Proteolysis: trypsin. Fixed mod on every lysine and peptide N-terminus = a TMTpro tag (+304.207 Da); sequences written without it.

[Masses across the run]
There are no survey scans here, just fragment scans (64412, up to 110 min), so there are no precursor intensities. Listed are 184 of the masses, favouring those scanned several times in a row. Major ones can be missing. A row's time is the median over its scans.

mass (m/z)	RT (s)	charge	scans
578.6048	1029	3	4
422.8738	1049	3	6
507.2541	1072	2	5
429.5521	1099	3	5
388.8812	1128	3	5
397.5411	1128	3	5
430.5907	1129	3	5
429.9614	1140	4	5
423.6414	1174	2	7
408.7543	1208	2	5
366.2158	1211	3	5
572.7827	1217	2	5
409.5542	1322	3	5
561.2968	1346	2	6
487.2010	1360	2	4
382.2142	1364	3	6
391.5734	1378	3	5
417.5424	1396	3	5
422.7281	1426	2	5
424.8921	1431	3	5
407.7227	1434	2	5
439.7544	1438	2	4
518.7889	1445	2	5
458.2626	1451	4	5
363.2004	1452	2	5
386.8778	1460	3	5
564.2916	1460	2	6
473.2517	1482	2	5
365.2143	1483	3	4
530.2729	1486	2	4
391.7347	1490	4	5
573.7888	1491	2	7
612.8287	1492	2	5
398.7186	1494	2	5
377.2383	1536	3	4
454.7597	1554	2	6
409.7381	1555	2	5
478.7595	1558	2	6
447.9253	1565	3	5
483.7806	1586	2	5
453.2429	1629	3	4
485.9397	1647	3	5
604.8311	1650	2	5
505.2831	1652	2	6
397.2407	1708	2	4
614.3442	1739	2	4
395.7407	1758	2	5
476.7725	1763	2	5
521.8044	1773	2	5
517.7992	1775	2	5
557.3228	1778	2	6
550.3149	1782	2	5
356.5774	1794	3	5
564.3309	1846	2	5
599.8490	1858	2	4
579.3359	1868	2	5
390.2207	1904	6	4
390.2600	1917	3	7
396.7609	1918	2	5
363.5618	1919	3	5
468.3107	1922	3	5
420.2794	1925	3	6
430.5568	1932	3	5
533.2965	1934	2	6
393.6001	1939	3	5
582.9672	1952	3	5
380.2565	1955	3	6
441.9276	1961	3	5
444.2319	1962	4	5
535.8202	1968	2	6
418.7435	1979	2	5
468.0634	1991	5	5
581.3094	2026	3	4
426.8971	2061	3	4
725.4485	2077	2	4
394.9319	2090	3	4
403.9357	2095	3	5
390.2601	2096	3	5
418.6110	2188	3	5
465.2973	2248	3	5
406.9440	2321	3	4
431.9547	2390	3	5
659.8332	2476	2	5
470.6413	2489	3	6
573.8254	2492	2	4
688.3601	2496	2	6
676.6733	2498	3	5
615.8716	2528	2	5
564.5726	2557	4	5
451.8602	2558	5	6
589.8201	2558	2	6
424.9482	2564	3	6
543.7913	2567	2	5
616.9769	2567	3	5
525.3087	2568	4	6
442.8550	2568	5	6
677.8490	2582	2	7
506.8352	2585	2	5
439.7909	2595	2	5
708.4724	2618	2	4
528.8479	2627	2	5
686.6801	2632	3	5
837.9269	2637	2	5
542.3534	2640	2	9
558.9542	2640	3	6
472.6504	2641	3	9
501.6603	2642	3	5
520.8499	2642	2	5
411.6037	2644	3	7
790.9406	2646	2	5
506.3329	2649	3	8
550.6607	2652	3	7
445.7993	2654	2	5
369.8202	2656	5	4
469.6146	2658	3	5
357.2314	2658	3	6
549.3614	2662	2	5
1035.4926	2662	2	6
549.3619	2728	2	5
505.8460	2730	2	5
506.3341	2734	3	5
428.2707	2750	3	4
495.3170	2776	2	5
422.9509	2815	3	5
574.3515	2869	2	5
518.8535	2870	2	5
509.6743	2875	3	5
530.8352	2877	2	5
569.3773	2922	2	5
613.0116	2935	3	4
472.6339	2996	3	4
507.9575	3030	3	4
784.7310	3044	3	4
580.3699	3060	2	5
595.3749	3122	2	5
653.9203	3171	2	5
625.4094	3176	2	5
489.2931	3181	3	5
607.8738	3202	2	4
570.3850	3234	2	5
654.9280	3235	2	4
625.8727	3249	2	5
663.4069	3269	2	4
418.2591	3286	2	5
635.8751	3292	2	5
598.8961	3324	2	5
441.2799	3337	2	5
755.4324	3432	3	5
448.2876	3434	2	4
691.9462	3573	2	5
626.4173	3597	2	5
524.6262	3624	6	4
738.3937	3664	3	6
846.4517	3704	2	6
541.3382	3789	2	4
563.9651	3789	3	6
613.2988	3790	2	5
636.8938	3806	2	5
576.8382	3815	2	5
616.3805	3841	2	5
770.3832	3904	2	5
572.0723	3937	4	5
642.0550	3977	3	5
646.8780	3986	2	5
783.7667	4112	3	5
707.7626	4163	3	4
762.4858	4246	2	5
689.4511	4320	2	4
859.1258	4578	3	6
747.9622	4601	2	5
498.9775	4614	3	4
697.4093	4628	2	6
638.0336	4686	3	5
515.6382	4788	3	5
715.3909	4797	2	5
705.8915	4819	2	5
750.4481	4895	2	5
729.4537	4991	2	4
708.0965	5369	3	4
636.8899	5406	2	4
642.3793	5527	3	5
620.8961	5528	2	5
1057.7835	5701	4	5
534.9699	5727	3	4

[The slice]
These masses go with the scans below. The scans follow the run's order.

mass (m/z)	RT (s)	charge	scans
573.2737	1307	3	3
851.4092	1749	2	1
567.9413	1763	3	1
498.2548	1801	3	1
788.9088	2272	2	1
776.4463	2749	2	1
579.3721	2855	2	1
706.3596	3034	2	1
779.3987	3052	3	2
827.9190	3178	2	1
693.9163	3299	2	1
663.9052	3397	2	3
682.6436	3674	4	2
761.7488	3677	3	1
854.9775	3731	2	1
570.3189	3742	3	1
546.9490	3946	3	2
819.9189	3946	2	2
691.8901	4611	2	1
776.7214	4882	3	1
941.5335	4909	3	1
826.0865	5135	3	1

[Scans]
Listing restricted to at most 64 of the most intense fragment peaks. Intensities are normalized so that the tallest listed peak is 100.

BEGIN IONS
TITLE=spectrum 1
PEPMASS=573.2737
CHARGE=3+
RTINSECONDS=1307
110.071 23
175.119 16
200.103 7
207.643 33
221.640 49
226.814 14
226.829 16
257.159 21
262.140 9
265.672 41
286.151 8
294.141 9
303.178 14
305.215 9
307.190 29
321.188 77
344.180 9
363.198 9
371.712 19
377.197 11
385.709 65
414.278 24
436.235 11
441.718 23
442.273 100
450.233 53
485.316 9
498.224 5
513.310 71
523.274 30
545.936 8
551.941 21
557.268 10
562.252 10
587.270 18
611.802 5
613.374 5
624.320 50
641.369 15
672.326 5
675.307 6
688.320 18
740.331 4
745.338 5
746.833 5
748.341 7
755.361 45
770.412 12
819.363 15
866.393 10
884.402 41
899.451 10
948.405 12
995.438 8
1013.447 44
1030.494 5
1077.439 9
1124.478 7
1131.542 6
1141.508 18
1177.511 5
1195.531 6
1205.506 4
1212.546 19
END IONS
Interpretation: HAQEEMTHM(ox)QR [0.99]
Peaks accounted for: 110.071 is imm H, 175.119 is y1, 200.103 is internal-AQ, 221.640 is b1 2+, 257.159 is b2 2+, 262.140 is y4-CH4SO 2+, 286.151 is y2-NH3, 294.141 is y4 2+, 303.178 is y2, 305.215 is tag ion, 321.188 is b3 2+, 377.197 is b4-NH3 2+, 385.709 is b4 2+, 414.278 is a1, 441.718 is b5-NH3 2+, 442.273 is b1, 450.233 is b5 2+, 485.316 is a2, 513.310 is b2, 523.274 is y4-CH4SO, 551.941 is parent-CH4SO 3+, 557.268 is b7-H2O 2+, 587.270 is y4, 613.374 is a3, 624.320 is y5-CH4SO, 641.369 is b3, 688.320 is y5, 755.361 is y6-CH4SO, 770.412 is b4, 819.363 is y6, 884.402 is y7-CH4SO, 899.451 is b5, 948.405 is y7, 1013.447 is y8-CH4SO, 1030.494 is b6, 1077.439 is y8, 1131.542 is b7, 1141.508 is y9-CH4SO, 1205.506 is y9, 1212.546 is y10-CH4SO

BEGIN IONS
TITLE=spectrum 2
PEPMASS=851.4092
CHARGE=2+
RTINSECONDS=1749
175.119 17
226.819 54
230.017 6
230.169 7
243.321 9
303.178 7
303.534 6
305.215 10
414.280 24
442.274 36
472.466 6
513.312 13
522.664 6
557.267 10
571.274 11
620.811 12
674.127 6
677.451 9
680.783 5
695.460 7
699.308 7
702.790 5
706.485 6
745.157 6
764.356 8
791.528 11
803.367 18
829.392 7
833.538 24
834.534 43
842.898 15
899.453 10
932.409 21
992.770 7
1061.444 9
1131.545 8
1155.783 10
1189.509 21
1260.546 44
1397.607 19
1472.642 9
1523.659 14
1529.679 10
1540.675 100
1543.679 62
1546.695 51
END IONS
Relative to scan 1, the neutral mass is about 16.00 Da lighter. Recurring here: that scan's b1, b2, b5, b7, y1 and y2. Moved by the same mass: that scan's y4 to 571.274, y6 to 803.367, y7 to 932.409, y8 to 1061.444, y9 to 1189.509.
Interpretation: HAQEEMTHMQR [0.99]
Peaks accounted for: 175.119 is y1, 303.178 is y2, 305.215 is tag ion, 414.280 is a1, 442.274 is b1, 513.312 is b2, 557.267 is b7-H2O 2+, 571.274 is y4, 764.356 is b10 2+, 803.367 is y6, 842.898 is parent-NH3 2+, 899.453 is b5, 932.409 is y7, 1061.444 is y8, 1131.545 is b7, 1189.509 is y9, 1260.546 is y10

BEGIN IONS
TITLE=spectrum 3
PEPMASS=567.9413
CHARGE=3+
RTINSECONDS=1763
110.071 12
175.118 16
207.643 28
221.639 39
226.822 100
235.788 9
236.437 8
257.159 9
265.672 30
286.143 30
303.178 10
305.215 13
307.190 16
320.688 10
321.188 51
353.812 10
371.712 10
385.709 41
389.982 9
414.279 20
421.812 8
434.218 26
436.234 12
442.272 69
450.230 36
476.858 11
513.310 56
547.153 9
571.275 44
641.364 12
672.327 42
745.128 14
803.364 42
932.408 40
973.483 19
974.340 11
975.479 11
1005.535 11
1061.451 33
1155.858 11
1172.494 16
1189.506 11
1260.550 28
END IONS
Same neutral mass as scan 2, at another charge and at about the same time. Shared peaks include that scan's y1, y2, y4, y6, y7, y8, y9 and y10.
Interpretation: HAQEEMTHMQR [0.99]
Peaks accounted for: 110.071 is imm H, 175.118 is y1, 221.639 is b1 2+, 257.159 is b2 2+, 286.143 is y4 2+, 303.178 is y2, 305.215 is tag ion, 321.188 is b3 2+, 385.709 is b4 2+, 414.279 is a1, 434.218 is y3, 442.272 is b1, 450.230 is b5 2+, 513.310 is b2, 571.275 is y4, 641.364 is b3, 672.327 is y5, 803.364 is y6, 932.408 is y7, 1061.451 is y8, 1172.494 is y9-NH3, 1189.506 is y9, 1260.550 is y10

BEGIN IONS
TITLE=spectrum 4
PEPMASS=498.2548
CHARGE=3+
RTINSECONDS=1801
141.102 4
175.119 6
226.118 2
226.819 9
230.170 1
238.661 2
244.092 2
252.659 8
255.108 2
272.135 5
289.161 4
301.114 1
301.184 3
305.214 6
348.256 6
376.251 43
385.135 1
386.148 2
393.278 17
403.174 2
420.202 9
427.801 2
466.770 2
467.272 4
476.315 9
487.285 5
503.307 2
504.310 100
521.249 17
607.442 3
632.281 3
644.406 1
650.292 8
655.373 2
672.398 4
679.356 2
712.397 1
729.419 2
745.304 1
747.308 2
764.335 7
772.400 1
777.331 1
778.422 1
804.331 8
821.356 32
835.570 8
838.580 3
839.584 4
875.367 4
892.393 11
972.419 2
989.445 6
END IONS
Interpretation: AQPAGNETMNR [0.99]
Peaks accounted for: 175.119 is y1, 226.118 is internal-QP, 244.092 is internal-NE, 272.135 is y2-NH3, 289.161 is y2, 301.114 is internal-GNE, 305.214 is tag ion, 348.256 is a1, 376.251 is b1, 403.174 is y3-NH3, 420.202 is y3, 476.315 is a2, 487.285 is b2-NH3, 504.310 is b2, 521.249 is y4, 632.281 is y5-H2O, 644.406 is a4, 650.292 is y5, 655.373 is b4-NH3, 672.398 is b4, 712.397 is b5-NH3, 729.419 is b5, 747.308 is y6-NH3, 764.335 is y6, 804.331 is y7-NH3, 821.356 is y7, 875.367 is y8-NH3, 892.393 is y8, 972.419 is y9-NH3, 989.445 is y9

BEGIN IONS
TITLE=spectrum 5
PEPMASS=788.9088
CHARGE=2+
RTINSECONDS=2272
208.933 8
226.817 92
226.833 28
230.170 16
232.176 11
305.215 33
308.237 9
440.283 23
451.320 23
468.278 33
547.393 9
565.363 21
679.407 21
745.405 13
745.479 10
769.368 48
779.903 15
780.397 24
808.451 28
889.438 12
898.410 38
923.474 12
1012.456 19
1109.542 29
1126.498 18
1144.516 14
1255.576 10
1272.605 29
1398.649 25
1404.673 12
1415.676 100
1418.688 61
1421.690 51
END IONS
Interpretation: YGEDENNK [0.99]
Peaks accounted for: 305.215 is tag ion, 440.283 is a1, 451.320 is y1, 468.278 is b1, 565.363 is y2, 679.407 is y3, 769.368 is b4, 779.903 is parent-H2O 2+, 780.397 is parent-NH3 2+, 808.451 is y4, 898.410 is b5, 923.474 is y5, 1012.456 is b6, 1109.542 is y7, 1126.498 is b7

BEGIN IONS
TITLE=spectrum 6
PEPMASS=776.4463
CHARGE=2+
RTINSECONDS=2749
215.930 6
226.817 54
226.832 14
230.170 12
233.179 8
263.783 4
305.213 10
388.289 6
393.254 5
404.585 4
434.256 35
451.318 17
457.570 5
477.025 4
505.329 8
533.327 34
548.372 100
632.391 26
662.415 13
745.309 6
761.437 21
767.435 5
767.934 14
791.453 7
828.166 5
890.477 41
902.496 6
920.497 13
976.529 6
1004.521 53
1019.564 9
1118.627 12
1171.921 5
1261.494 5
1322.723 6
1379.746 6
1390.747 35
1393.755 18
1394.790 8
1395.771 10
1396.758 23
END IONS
Interpretation: EVVEENPK [0.99]
Peaks accounted for: 305.213 is tag ion, 434.256 is b1, 451.318 is y1, 505.329 is a2, 533.327 is b2, 548.372 is y2, 632.391 is b3, 662.415 is y3, 761.437 is b4, 767.435 is parent-H2O 2+, 767.934 is parent-NH3 2+, 791.453 is y4, 890.477 is b5, 902.496 is y5-H2O, 920.497 is y5, 976.529 is a6, 1004.521 is b6, 1019.564 is y6, 1118.627 is y7

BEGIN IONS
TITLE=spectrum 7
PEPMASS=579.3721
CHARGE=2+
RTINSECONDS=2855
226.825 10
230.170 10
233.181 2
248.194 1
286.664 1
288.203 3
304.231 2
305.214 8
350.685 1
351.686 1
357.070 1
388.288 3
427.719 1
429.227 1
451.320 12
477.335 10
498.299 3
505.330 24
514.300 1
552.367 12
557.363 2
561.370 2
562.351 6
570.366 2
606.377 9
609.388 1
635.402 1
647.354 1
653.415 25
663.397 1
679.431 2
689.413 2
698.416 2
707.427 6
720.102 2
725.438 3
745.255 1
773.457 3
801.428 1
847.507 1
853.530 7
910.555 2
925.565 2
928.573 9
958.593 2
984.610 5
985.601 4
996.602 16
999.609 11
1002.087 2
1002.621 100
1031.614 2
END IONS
Interpretation: none found

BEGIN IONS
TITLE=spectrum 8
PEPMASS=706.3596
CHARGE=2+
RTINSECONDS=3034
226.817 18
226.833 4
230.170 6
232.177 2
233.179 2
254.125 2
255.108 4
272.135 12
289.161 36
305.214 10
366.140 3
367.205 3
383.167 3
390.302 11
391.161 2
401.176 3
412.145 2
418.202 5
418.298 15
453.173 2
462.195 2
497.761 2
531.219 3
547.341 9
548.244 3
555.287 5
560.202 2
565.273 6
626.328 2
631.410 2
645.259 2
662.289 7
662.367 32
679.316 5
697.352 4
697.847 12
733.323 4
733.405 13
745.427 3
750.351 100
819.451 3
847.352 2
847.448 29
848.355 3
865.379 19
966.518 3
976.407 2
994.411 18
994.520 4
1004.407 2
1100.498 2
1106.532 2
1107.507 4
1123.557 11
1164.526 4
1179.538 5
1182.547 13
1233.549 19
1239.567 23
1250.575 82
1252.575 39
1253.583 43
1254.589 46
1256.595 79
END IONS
Interpretation: IEDANFENR [0.99]
Peaks accounted for: 272.135 is y2-NH3, 289.161 is y2, 305.214 is tag ion, 390.302 is a1, 391.161 is internal-NFE, 401.176 is y3-NH3, 418.202 is y3, 418.298 is b1, 462.195 is internal-ANFE, 547.341 is b2, 548.244 is y4-NH3, 565.273 is y4, 662.289 is y5-NH3, 662.367 is b3, 679.316 is y5, 697.352 is parent-H2O 2+, 697.847 is parent-NH3 2+, 733.323 is y6-NH3, 733.405 is b4, 750.351 is y6, 819.451 is a5, 847.448 is b5, 848.355 is y7-NH3, 865.379 is y7, 966.518 is a6, 976.407 is y8-H2O, 994.520 is b6, 1106.532 is b7-NH3, 1123.557 is b7

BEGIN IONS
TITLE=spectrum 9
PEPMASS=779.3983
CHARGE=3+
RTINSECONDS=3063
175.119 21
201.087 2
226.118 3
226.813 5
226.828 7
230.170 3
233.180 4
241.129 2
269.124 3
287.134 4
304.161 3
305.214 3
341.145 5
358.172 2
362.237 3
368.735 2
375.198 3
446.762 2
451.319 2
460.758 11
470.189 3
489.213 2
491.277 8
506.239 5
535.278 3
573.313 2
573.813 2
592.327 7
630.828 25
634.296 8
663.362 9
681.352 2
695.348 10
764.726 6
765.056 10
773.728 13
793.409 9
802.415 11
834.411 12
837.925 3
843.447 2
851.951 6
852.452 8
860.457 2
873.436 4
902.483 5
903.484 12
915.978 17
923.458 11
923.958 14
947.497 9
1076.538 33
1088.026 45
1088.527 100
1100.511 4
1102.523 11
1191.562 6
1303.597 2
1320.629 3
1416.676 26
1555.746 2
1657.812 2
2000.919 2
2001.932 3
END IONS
Interpretation: GETATRPQDEITVQMAER [0.99]
Peaks accounted for: 175.119 is y1, 201.087 is internal-AE, 226.118 is internal-PQ, 287.134 is y2-NH3, 304.161 is y2, 305.214 is tag ion, 341.145 is internal-PQD, 358.172 is y3-NH3, 362.237 is b1, 375.198 is y3, 460.758 is b6 2+, 470.189 is internal-PQDE, 489.213 is y4-NH3, 491.277 is b2, 506.239 is y4, 573.313 is b8 2+, 573.813 is b8 2+ iso1, 592.327 is b3, 630.828 is b9 2+, 634.296 is y5, 663.362 is b4, 695.348 is b10 2+, 773.728 is parent-NH3 3+, 793.409 is b12-H2O 2+, 802.415 is b12 2+, 834.411 is y7, 851.951 is b13 2+, 852.452 is b13 2+ iso1, 903.484 is b6-NH3, 915.978 is b14 2+, 923.458 is y16 2+, 923.958 is y16 2+ iso1, 947.497 is y8, 1076.538 is y9, 1191.562 is y10, 1416.676 is y12, 1555.746 is y13-NH3

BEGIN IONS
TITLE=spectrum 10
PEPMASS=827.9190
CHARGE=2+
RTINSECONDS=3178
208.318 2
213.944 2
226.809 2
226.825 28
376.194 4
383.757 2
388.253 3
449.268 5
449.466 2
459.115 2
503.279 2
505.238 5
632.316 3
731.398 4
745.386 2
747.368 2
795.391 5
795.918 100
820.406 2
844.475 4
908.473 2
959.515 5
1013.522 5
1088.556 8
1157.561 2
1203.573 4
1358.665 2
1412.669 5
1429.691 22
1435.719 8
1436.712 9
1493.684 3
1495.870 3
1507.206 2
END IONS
Interpretation: M(ox)DEVLLEENSR [0.90]
Peaks accounted for: 376.194 is y3, 503.279 is b2-CH4SO, 505.238 is y4, 747.368 is y6, 795.391 is b4, 795.918 is parent-CH4SO 2+, 844.475 is b5-CH4SO, 908.473 is b5, 959.515 is y8, 1088.556 is y9, 1203.573 is y10

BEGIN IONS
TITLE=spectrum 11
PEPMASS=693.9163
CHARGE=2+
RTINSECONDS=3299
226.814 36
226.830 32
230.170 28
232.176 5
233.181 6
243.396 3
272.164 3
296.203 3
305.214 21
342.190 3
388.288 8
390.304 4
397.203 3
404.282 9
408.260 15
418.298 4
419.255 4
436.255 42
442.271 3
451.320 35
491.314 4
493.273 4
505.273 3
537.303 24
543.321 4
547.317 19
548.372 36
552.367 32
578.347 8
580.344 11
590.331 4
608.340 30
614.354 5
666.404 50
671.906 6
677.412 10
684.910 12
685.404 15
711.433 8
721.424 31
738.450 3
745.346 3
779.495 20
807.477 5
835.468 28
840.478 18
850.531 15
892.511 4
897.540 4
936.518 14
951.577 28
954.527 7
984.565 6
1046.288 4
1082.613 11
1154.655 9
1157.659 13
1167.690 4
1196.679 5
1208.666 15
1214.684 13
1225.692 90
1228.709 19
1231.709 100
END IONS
Interpretation: MTALNTK [0.99]
Peaks accounted for: 305.214 is tag ion, 408.260 is a1, 436.255 is b1, 451.320 is y1, 537.303 is b2, 552.367 is y2, 580.344 is a3, 590.331 is b3-H2O, 608.340 is b3, 666.404 is y3, 684.910 is parent-H2O 2+, 685.404 is parent-NH3 2+, 721.424 is b4, 779.495 is y4, 807.477 is a5, 835.468 is b5, 850.531 is y5, 936.518 is b6, 951.577 is y6
Likely co-fragmented peptide: VSSVYPK, 2+, precursor 694.43. Ions: 491.314 is b2, 548.372 is y2, 578.347 is b3, 677.412 is b4, 711.433 is y3, 840.478 is b5, 897.540 is y5, 984.565 is y6

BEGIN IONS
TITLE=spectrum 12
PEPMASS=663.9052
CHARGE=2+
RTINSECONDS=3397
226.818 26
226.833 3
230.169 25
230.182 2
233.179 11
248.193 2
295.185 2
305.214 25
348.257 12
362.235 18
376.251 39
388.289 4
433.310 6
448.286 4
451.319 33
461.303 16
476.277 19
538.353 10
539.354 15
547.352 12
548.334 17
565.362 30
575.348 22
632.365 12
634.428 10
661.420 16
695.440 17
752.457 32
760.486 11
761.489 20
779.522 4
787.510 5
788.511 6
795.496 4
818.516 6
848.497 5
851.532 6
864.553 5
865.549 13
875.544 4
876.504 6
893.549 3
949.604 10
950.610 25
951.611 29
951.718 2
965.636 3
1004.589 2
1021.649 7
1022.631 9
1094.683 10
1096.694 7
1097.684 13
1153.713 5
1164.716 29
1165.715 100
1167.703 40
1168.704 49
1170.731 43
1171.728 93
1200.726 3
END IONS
Interpretation: GNVGPFK [0.98]
Peaks accounted for: 305.214 is tag ion, 362.235 is b1, 433.310 is y1-H2O, 448.286 is a2, 451.319 is y1, 476.277 is b2, 547.352 is a3, 575.348 is b3, 632.365 is b4, 695.440 is y3, 752.457 is y4, 851.532 is y5
Likely co-fragmented peptide: GVSIVGGK, 2+, precursor 662.93. Ions: 461.303 is b2, 548.334 is b3, 565.362 is y3, 661.420 is b4, 760.486 is b5

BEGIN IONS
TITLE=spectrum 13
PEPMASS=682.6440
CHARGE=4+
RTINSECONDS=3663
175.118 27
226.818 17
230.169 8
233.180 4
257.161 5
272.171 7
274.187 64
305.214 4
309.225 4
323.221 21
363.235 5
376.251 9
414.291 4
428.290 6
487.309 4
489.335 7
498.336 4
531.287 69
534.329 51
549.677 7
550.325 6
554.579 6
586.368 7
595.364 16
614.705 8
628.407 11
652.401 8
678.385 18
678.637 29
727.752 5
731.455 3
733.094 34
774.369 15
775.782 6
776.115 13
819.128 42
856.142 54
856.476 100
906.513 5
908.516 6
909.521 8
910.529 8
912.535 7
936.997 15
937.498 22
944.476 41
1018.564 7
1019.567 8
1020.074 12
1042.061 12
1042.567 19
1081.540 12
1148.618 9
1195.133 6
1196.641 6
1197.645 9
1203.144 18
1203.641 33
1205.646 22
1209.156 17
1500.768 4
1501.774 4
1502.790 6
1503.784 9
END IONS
Interpretation: ALRPLPDKFHGLQDQEVR [0.99]
Peaks accounted for: 175.118 is y1, 257.161 is y2-NH3, 274.187 is y2, 305.214 is tag ion, 323.221 is b3 2+, 363.235 is b4-NH3 2+, 376.251 is b1, 428.290 is b5 2+, 489.335 is b2, 531.287 is y4, 534.329 is b7 2+, 549.677 is b9 3+, 595.364 is b10 3+, 628.407 is b3-NH3, 678.385 is parent-NH3 4+, 678.637 is parent-NH3 4+ iso1, 733.094 is b14 3+, 774.369 is y6, 775.782 is b15 3+, 776.115 is b15 3+ iso1, 912.535 is b11-NH3 2+, 936.997 is y13 2+, 937.498 is y13 2+ iso1, 944.476 is y8, 1042.061 is y15 2+, 1042.567 is y15 2+ iso1, 1081.540 is y9

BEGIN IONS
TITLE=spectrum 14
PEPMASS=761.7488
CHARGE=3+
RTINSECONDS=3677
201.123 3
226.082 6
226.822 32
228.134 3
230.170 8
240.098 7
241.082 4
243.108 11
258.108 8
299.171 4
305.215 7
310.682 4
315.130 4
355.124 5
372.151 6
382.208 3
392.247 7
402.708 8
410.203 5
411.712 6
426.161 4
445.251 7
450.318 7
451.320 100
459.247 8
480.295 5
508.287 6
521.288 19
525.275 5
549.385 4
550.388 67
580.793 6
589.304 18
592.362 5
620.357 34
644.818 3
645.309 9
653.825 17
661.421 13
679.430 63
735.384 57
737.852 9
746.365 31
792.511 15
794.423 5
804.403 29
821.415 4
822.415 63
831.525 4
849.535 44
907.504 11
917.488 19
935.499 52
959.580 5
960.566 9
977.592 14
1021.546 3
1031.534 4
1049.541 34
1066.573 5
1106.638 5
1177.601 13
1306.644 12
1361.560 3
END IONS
Interpretation: SEVDSLNQEQGLEVK [0.99]
Peaks accounted for: 201.123 is internal-SL, 228.134 is internal-LN, 240.098 is internal-QE-H2O, 243.108 is internal-NQ, 258.108 is internal-QE, 299.171 is internal-QGL, 305.215 is tag ion, 315.130 is internal-EQG, 372.151 is internal-NQE, 392.247 is b1, 451.320 is y1, 480.295 is y6-H2O 2+, 521.288 is b2, 550.388 is y2, 592.362 is a3, 620.357 is b3, 661.421 is y3-H2O, 679.430 is y3, 735.384 is b4, 792.511 is y4, 794.423 is a5, 804.403 is b5-H2O, 822.415 is b5, 831.525 is y5-H2O, 849.535 is y5, 907.504 is a6, 917.488 is b6-H2O, 935.499 is b6, 959.580 is y6-H2O, 960.566 is y6-NH3, 977.592 is y6, 1021.546 is a7, 1031.534 is b7-H2O, 1049.541 is b7, 1106.638 is y7, 1177.601 is b8, 1306.644 is b9

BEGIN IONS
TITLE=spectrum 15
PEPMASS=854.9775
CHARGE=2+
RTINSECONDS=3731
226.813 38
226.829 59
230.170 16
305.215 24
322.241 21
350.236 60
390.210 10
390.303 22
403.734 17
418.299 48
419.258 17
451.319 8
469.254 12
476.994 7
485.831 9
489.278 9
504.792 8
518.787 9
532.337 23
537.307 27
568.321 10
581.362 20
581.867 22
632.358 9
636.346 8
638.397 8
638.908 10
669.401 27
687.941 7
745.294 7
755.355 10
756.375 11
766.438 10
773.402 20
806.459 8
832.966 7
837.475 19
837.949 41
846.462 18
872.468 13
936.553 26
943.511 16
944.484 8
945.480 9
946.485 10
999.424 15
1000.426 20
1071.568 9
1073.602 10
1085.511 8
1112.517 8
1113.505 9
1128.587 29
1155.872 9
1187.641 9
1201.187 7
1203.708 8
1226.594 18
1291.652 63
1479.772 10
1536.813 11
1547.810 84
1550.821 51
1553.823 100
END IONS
Interpretation: IYGQAVHFVNTR [0.99]
Peaks accounted for: 305.215 is tag ion, 390.210 is y3, 390.303 is a1, 418.299 is b1, 489.278 is y4, 537.307 is b7 2+, 581.362 is b2, 636.346 is y5, 756.375 is y6-NH3, 766.438 is b4, 773.402 is y6, 837.475 is b5, 846.462 is parent-NH3 2+, 872.468 is y7, 936.553 is b6, 943.511 is y8, 1071.568 is y9, 1073.602 is b7, 1128.587 is y10, 1291.652 is y11

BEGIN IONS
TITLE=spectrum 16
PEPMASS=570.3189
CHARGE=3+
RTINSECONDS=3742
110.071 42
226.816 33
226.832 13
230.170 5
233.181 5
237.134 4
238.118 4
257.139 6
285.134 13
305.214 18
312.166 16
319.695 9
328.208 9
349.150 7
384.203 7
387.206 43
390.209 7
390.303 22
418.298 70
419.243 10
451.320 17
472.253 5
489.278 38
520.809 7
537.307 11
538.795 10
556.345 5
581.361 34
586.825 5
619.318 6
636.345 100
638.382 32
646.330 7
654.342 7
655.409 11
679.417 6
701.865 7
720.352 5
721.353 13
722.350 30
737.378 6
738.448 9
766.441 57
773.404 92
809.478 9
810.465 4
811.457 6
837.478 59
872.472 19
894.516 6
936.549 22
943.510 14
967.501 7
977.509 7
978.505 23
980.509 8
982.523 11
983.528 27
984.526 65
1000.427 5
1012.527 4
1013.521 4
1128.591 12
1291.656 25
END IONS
The same neutral mass as scan 15, in a different charge state and at about the same time. Shared peaks include that scan's y3, y4, y5, y6, y7, y8, y10 and y11.
Interpretation: IYGQAVHFVNTR [0.99]
Peaks accounted for: 110.071 is imm H, 237.134 is internal-VH, 257.139 is internal-HF-CO, 285.134 is internal-HF, 305.214 is tag ion, 349.150 is internal-YGQ, 384.203 is internal-VHF, 387.206 is y6 2+, 390.209 is y3, 390.303 is a1, 418.298 is b1, 489.278 is y4, 537.307 is b7 2+, 581.361 is b2, 619.318 is y5-NH3, 636.345 is y5, 638.382 is b3, 646.330 is y11 2+, 738.448 is a4, 766.441 is b4, 773.404 is y6, 809.478 is a5, 837.478 is b5, 872.472 is y7, 936.549 is b6, 943.510 is y8, 1128.591 is y10, 1291.656 is y11

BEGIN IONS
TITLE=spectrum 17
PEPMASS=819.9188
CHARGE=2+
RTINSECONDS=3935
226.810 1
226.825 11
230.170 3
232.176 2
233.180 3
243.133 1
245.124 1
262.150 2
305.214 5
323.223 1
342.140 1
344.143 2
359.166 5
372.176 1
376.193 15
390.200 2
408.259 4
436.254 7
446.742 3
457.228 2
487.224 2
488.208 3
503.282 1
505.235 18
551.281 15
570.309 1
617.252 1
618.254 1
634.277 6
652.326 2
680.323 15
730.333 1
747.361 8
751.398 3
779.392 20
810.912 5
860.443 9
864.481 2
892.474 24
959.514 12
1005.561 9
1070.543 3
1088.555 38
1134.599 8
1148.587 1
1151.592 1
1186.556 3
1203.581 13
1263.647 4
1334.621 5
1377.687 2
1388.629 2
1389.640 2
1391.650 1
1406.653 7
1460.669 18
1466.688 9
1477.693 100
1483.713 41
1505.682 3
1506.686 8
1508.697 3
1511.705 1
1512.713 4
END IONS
Against scan 10, the neutral mass is about 16.00 Da lighter. Shared peaks include scan 10's y3, y4, y6, y8, y9 and y10. Moved by the same mass: that scan's b4 to 779.392, b5 to 892.474.
Interpretation: MDEVLLEENSR [0.99]
Peaks accounted for: 243.133 is internal-LE, 245.124 is y2-NH3, 262.150 is y2, 305.214 is tag ion, 344.143 is internal-DEV, 359.166 is y3-NH3, 372.176 is internal-LEE, 376.193 is y3, 408.259 is a1, 436.254 is b1, 457.228 is internal-DEVL, 487.224 is y4-H2O, 488.208 is y4-NH3, 505.235 is y4, 551.281 is b2, 617.252 is y5-NH3, 634.277 is y5, 652.326 is a3, 680.323 is b3, 730.333 is y6-NH3, 747.361 is y6, 751.398 is a4, 779.392 is b4, 810.912 is parent-H2O 2+, 860.443 is y7, 864.481 is a5, 892.474 is b5, 959.514 is y8, 1005.561 is b6, 1070.543 is y9-H2O, 1088.555 is y9, 1134.599 is b7, 1186.556 is y10-NH3, 1203.581 is y10, 1263.647 is b8, 1377.687 is b9

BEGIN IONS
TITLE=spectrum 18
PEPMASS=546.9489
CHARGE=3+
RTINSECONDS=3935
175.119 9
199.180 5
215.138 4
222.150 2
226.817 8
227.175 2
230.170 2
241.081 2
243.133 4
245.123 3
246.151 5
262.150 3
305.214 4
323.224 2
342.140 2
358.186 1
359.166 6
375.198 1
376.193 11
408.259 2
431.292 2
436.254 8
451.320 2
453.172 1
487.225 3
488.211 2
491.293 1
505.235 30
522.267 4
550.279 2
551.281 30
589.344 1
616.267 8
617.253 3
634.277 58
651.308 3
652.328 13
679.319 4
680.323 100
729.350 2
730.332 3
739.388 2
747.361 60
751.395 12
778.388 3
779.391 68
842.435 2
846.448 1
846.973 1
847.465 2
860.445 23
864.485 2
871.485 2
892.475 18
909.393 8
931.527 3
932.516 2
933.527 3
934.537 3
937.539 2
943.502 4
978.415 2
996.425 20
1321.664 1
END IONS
The same neutral mass as scan 17, at another charge and at about the same time. Recurring here: scan 17's b4, b5, y2, y3, y4, y5, y6 and y7.
Interpretation: MDEVLLEENSR [0.99]
Peaks accounted for: 175.119 is y1, 199.180 is internal-LL-CO, 215.138 is internal-LE-CO, 227.175 is internal-LL, 243.133 is internal-LE, 245.123 is y2-NH3, 262.150 is y2, 305.214 is tag ion, 358.186 is y3-H2O, 359.166 is y3-NH3, 376.193 is y3, 408.259 is a1, 436.254 is b1, 487.225 is y4-H2O, 488.211 is y4-NH3, 505.235 is y4, 551.281 is b2, 616.267 is y5-H2O, 617.253 is y5-NH3, 634.277 is y5, 652.328 is a3, 680.323 is b3, 729.350 is y6-H2O, 730.332 is y6-NH3, 747.361 is y6, 751.395 is a4, 779.391 is b4, 842.435 is y7-H2O, 860.445 is y7, 864.485 is a5, 892.475 is b5

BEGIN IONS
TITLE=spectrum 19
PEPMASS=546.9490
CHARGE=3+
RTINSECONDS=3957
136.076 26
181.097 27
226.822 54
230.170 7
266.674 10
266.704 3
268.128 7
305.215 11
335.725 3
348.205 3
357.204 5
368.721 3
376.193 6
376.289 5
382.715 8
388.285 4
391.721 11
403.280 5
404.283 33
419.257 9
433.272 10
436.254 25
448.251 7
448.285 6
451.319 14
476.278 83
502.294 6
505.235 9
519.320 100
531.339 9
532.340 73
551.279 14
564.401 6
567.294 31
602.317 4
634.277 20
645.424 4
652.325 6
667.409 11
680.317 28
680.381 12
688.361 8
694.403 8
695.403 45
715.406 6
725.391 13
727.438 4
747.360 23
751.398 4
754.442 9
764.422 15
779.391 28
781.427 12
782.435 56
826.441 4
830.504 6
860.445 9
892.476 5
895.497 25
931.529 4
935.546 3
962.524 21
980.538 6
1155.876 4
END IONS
Same precursor as scan 18 and at about the same time. Shared peaks include that scan's b3, b4, b5, y3, y4, y5, y6 and y7.
Interpretation: MDEVLLEENSR [0.99]
Peaks accounted for: 305.215 is tag ion, 376.193 is y3, 436.254 is b1, 505.235 is y4, 551.279 is b2, 634.277 is y5, 652.325 is a3, 680.317 is b3, 747.360 is y6, 751.398 is a4, 779.391 is b4, 860.445 is y7, 892.476 is b5

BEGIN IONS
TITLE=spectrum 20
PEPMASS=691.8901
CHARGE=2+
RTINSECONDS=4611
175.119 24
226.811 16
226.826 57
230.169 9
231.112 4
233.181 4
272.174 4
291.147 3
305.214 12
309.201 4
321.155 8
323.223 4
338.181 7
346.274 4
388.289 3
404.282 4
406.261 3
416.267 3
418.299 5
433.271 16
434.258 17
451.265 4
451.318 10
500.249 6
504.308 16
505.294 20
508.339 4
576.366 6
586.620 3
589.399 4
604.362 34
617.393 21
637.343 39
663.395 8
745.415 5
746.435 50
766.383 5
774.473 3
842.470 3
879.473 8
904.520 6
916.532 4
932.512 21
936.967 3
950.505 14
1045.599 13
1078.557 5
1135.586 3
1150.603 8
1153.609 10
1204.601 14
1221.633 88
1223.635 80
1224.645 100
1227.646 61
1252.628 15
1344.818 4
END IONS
Interpretation: QALEWIYR [0.99]
Peaks accounted for: 175.119 is y1, 305.214 is tag ion, 321.155 is y2-NH3, 338.181 is y2, 433.271 is b1, 451.265 is y3, 500.249 is internal-ALEW, 504.308 is b2, 589.399 is a3, 617.393 is b3, 637.343 is y4, 746.435 is b4, 766.383 is y5, 879.473 is y6, 904.520 is a5, 932.512 is b5, 950.505 is y7, 1045.599 is b6

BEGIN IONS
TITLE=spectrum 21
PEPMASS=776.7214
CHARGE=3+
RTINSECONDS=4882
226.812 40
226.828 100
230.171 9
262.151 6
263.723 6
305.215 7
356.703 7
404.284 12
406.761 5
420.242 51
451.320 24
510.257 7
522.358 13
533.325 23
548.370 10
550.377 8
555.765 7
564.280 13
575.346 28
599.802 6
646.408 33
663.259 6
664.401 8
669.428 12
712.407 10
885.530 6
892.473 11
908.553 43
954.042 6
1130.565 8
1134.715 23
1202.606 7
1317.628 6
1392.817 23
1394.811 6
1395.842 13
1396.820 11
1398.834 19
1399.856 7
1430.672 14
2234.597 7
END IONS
Interpretation: AAQHWNDAAGMTLFTFSR [0.90]
Peaks accounted for: 262.151 is y2, 305.215 is tag ion, 356.703 is b4 2+, 555.765 is b7-NH3 2+, 564.280 is b7 2+, 575.346 is b3, 599.802 is b8 2+, 712.407 is b4, 1130.565 is y10, 1430.672 is y13

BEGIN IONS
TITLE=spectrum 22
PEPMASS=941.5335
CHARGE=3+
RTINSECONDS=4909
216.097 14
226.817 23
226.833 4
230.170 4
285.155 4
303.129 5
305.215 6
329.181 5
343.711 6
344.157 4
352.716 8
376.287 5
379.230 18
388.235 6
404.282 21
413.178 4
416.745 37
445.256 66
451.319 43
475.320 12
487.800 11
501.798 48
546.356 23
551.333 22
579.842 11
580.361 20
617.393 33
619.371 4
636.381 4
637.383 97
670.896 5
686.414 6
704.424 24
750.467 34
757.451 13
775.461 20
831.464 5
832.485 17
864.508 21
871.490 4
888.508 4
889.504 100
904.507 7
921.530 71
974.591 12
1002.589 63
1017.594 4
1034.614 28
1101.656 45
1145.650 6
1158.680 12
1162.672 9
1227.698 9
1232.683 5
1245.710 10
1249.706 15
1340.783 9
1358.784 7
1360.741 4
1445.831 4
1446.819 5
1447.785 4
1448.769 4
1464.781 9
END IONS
Interpretation: VAAASAGGIVGSLSQSQLGNLGEK [0.99]
Peaks accounted for: 216.097 is internal-SQ, 285.155 is internal-LGN, 303.129 is internal-SQS, 305.215 is tag ion, 329.181 is internal-LSQ, 344.157 is internal-QSQ, 376.287 is a1, 404.282 is b1, 451.319 is y1, 475.320 is b2, 546.356 is b3, 580.361 is y2, 617.393 is b4, 619.371 is y3-H2O, 637.383 is y3, 686.414 is b5-H2O, 704.424 is b5, 750.467 is y4, 757.451 is b6-H2O, 775.461 is b6, 832.485 is b7, 864.508 is y5, 871.490 is b8-H2O, 889.504 is b8, 904.507 is y6-NH3, 921.530 is y6, 974.591 is a9, 1002.589 is b9, 1017.594 is y7-NH3, 1034.614 is y7, 1101.656 is b10, 1145.650 is y8-NH3, 1158.680 is b11, 1162.672 is y8, 1227.698 is b12-H2O, 1232.683 is y9-NH3, 1245.710 is b12, 1249.706 is y9, 1340.783 is b13-H2O, 1358.784 is b13, 1360.741 is y10-NH3, 1445.831 is b14

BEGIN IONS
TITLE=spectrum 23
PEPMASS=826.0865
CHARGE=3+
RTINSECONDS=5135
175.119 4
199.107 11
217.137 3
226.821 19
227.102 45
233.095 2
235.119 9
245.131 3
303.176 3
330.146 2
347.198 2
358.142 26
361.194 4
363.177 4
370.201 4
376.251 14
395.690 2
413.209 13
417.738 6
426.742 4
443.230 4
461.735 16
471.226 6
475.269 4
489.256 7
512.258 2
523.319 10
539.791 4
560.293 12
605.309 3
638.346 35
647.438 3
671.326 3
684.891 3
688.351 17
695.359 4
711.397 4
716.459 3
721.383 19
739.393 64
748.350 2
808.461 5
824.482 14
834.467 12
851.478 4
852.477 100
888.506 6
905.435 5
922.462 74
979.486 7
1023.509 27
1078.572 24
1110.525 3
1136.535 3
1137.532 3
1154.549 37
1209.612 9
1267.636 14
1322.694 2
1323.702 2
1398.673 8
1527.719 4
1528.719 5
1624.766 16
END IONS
Interpretation: AFDTLPEMIMTPHQAWQR [0.99]
Peaks accounted for: 175.119 is y1, 199.107 is internal-TP, 227.102 is internal-PE, 233.095 is internal-MT, 235.119 is internal-PH, 245.131 is y3 2+, 303.176 is y2, 330.146 is internal-MTP, 358.142 is internal-PEM, 363.177 is internal-PHQ, 376.251 is b1, 413.209 is y6 2+, 443.230 is internal-IMTP, 461.735 is y7 2+, 471.226 is internal-LPEM, 489.256 is y3, 512.258 is y8 2+, 523.319 is b2, 560.293 is y4, 638.346 is b3, 671.326 is y5-NH3, 688.351 is y5, 711.397 is a4, 721.383 is b4-H2O, 739.393 is b4, 748.350 is internal-PHQAWQ, 824.482 is a5, 834.467 is b5-H2O, 852.477 is b5, 905.435 is y7-NH3, 922.462 is y7, 1023.509 is y8, 1078.572 is b7, 1136.535 is y9-H2O, 1137.532 is y9-NH3, 1154.549 is y9, 1209.612 is b8, 1267.636 is y10, 1322.694 is b9, 1323.702 is b9 iso1, 1398.673 is y11, 1527.719 is y12, 1528.719 is y12 iso1, 1624.766 is y13

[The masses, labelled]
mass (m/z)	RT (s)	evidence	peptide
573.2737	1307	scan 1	HAQEEMTHM(ox)QR
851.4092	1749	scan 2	HAQEEMTHMQR
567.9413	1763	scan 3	HAQEEMTHMQR
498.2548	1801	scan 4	AQPAGNETMNR
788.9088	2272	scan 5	YGEDENNK
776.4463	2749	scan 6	EVVEENPK
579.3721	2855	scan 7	unassigned
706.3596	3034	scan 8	IEDANFENR
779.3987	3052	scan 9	GETATRPQDEITVQMAER
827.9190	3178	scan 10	M(ox)DEVLLEENSR
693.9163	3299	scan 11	MTALNTK
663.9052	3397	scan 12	GNVGPFK
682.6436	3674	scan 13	ALRPLPDKFHGLQDQEVR
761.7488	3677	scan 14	SEVDSLNQEQGLEVK
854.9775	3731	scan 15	IYGQAVHFVNTR
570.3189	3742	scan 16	IYGQAVHFVNTR
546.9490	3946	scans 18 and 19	MDEVLLEENSR
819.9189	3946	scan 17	MDEVLLEENSR
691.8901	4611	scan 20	QALEWIYR
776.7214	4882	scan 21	AAQHWNDAAGMTLFTFSR
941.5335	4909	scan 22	VAAASAGGIVGSLSQSQLGNLGEK
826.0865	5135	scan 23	AFDTLPEMIMTPHQAWQR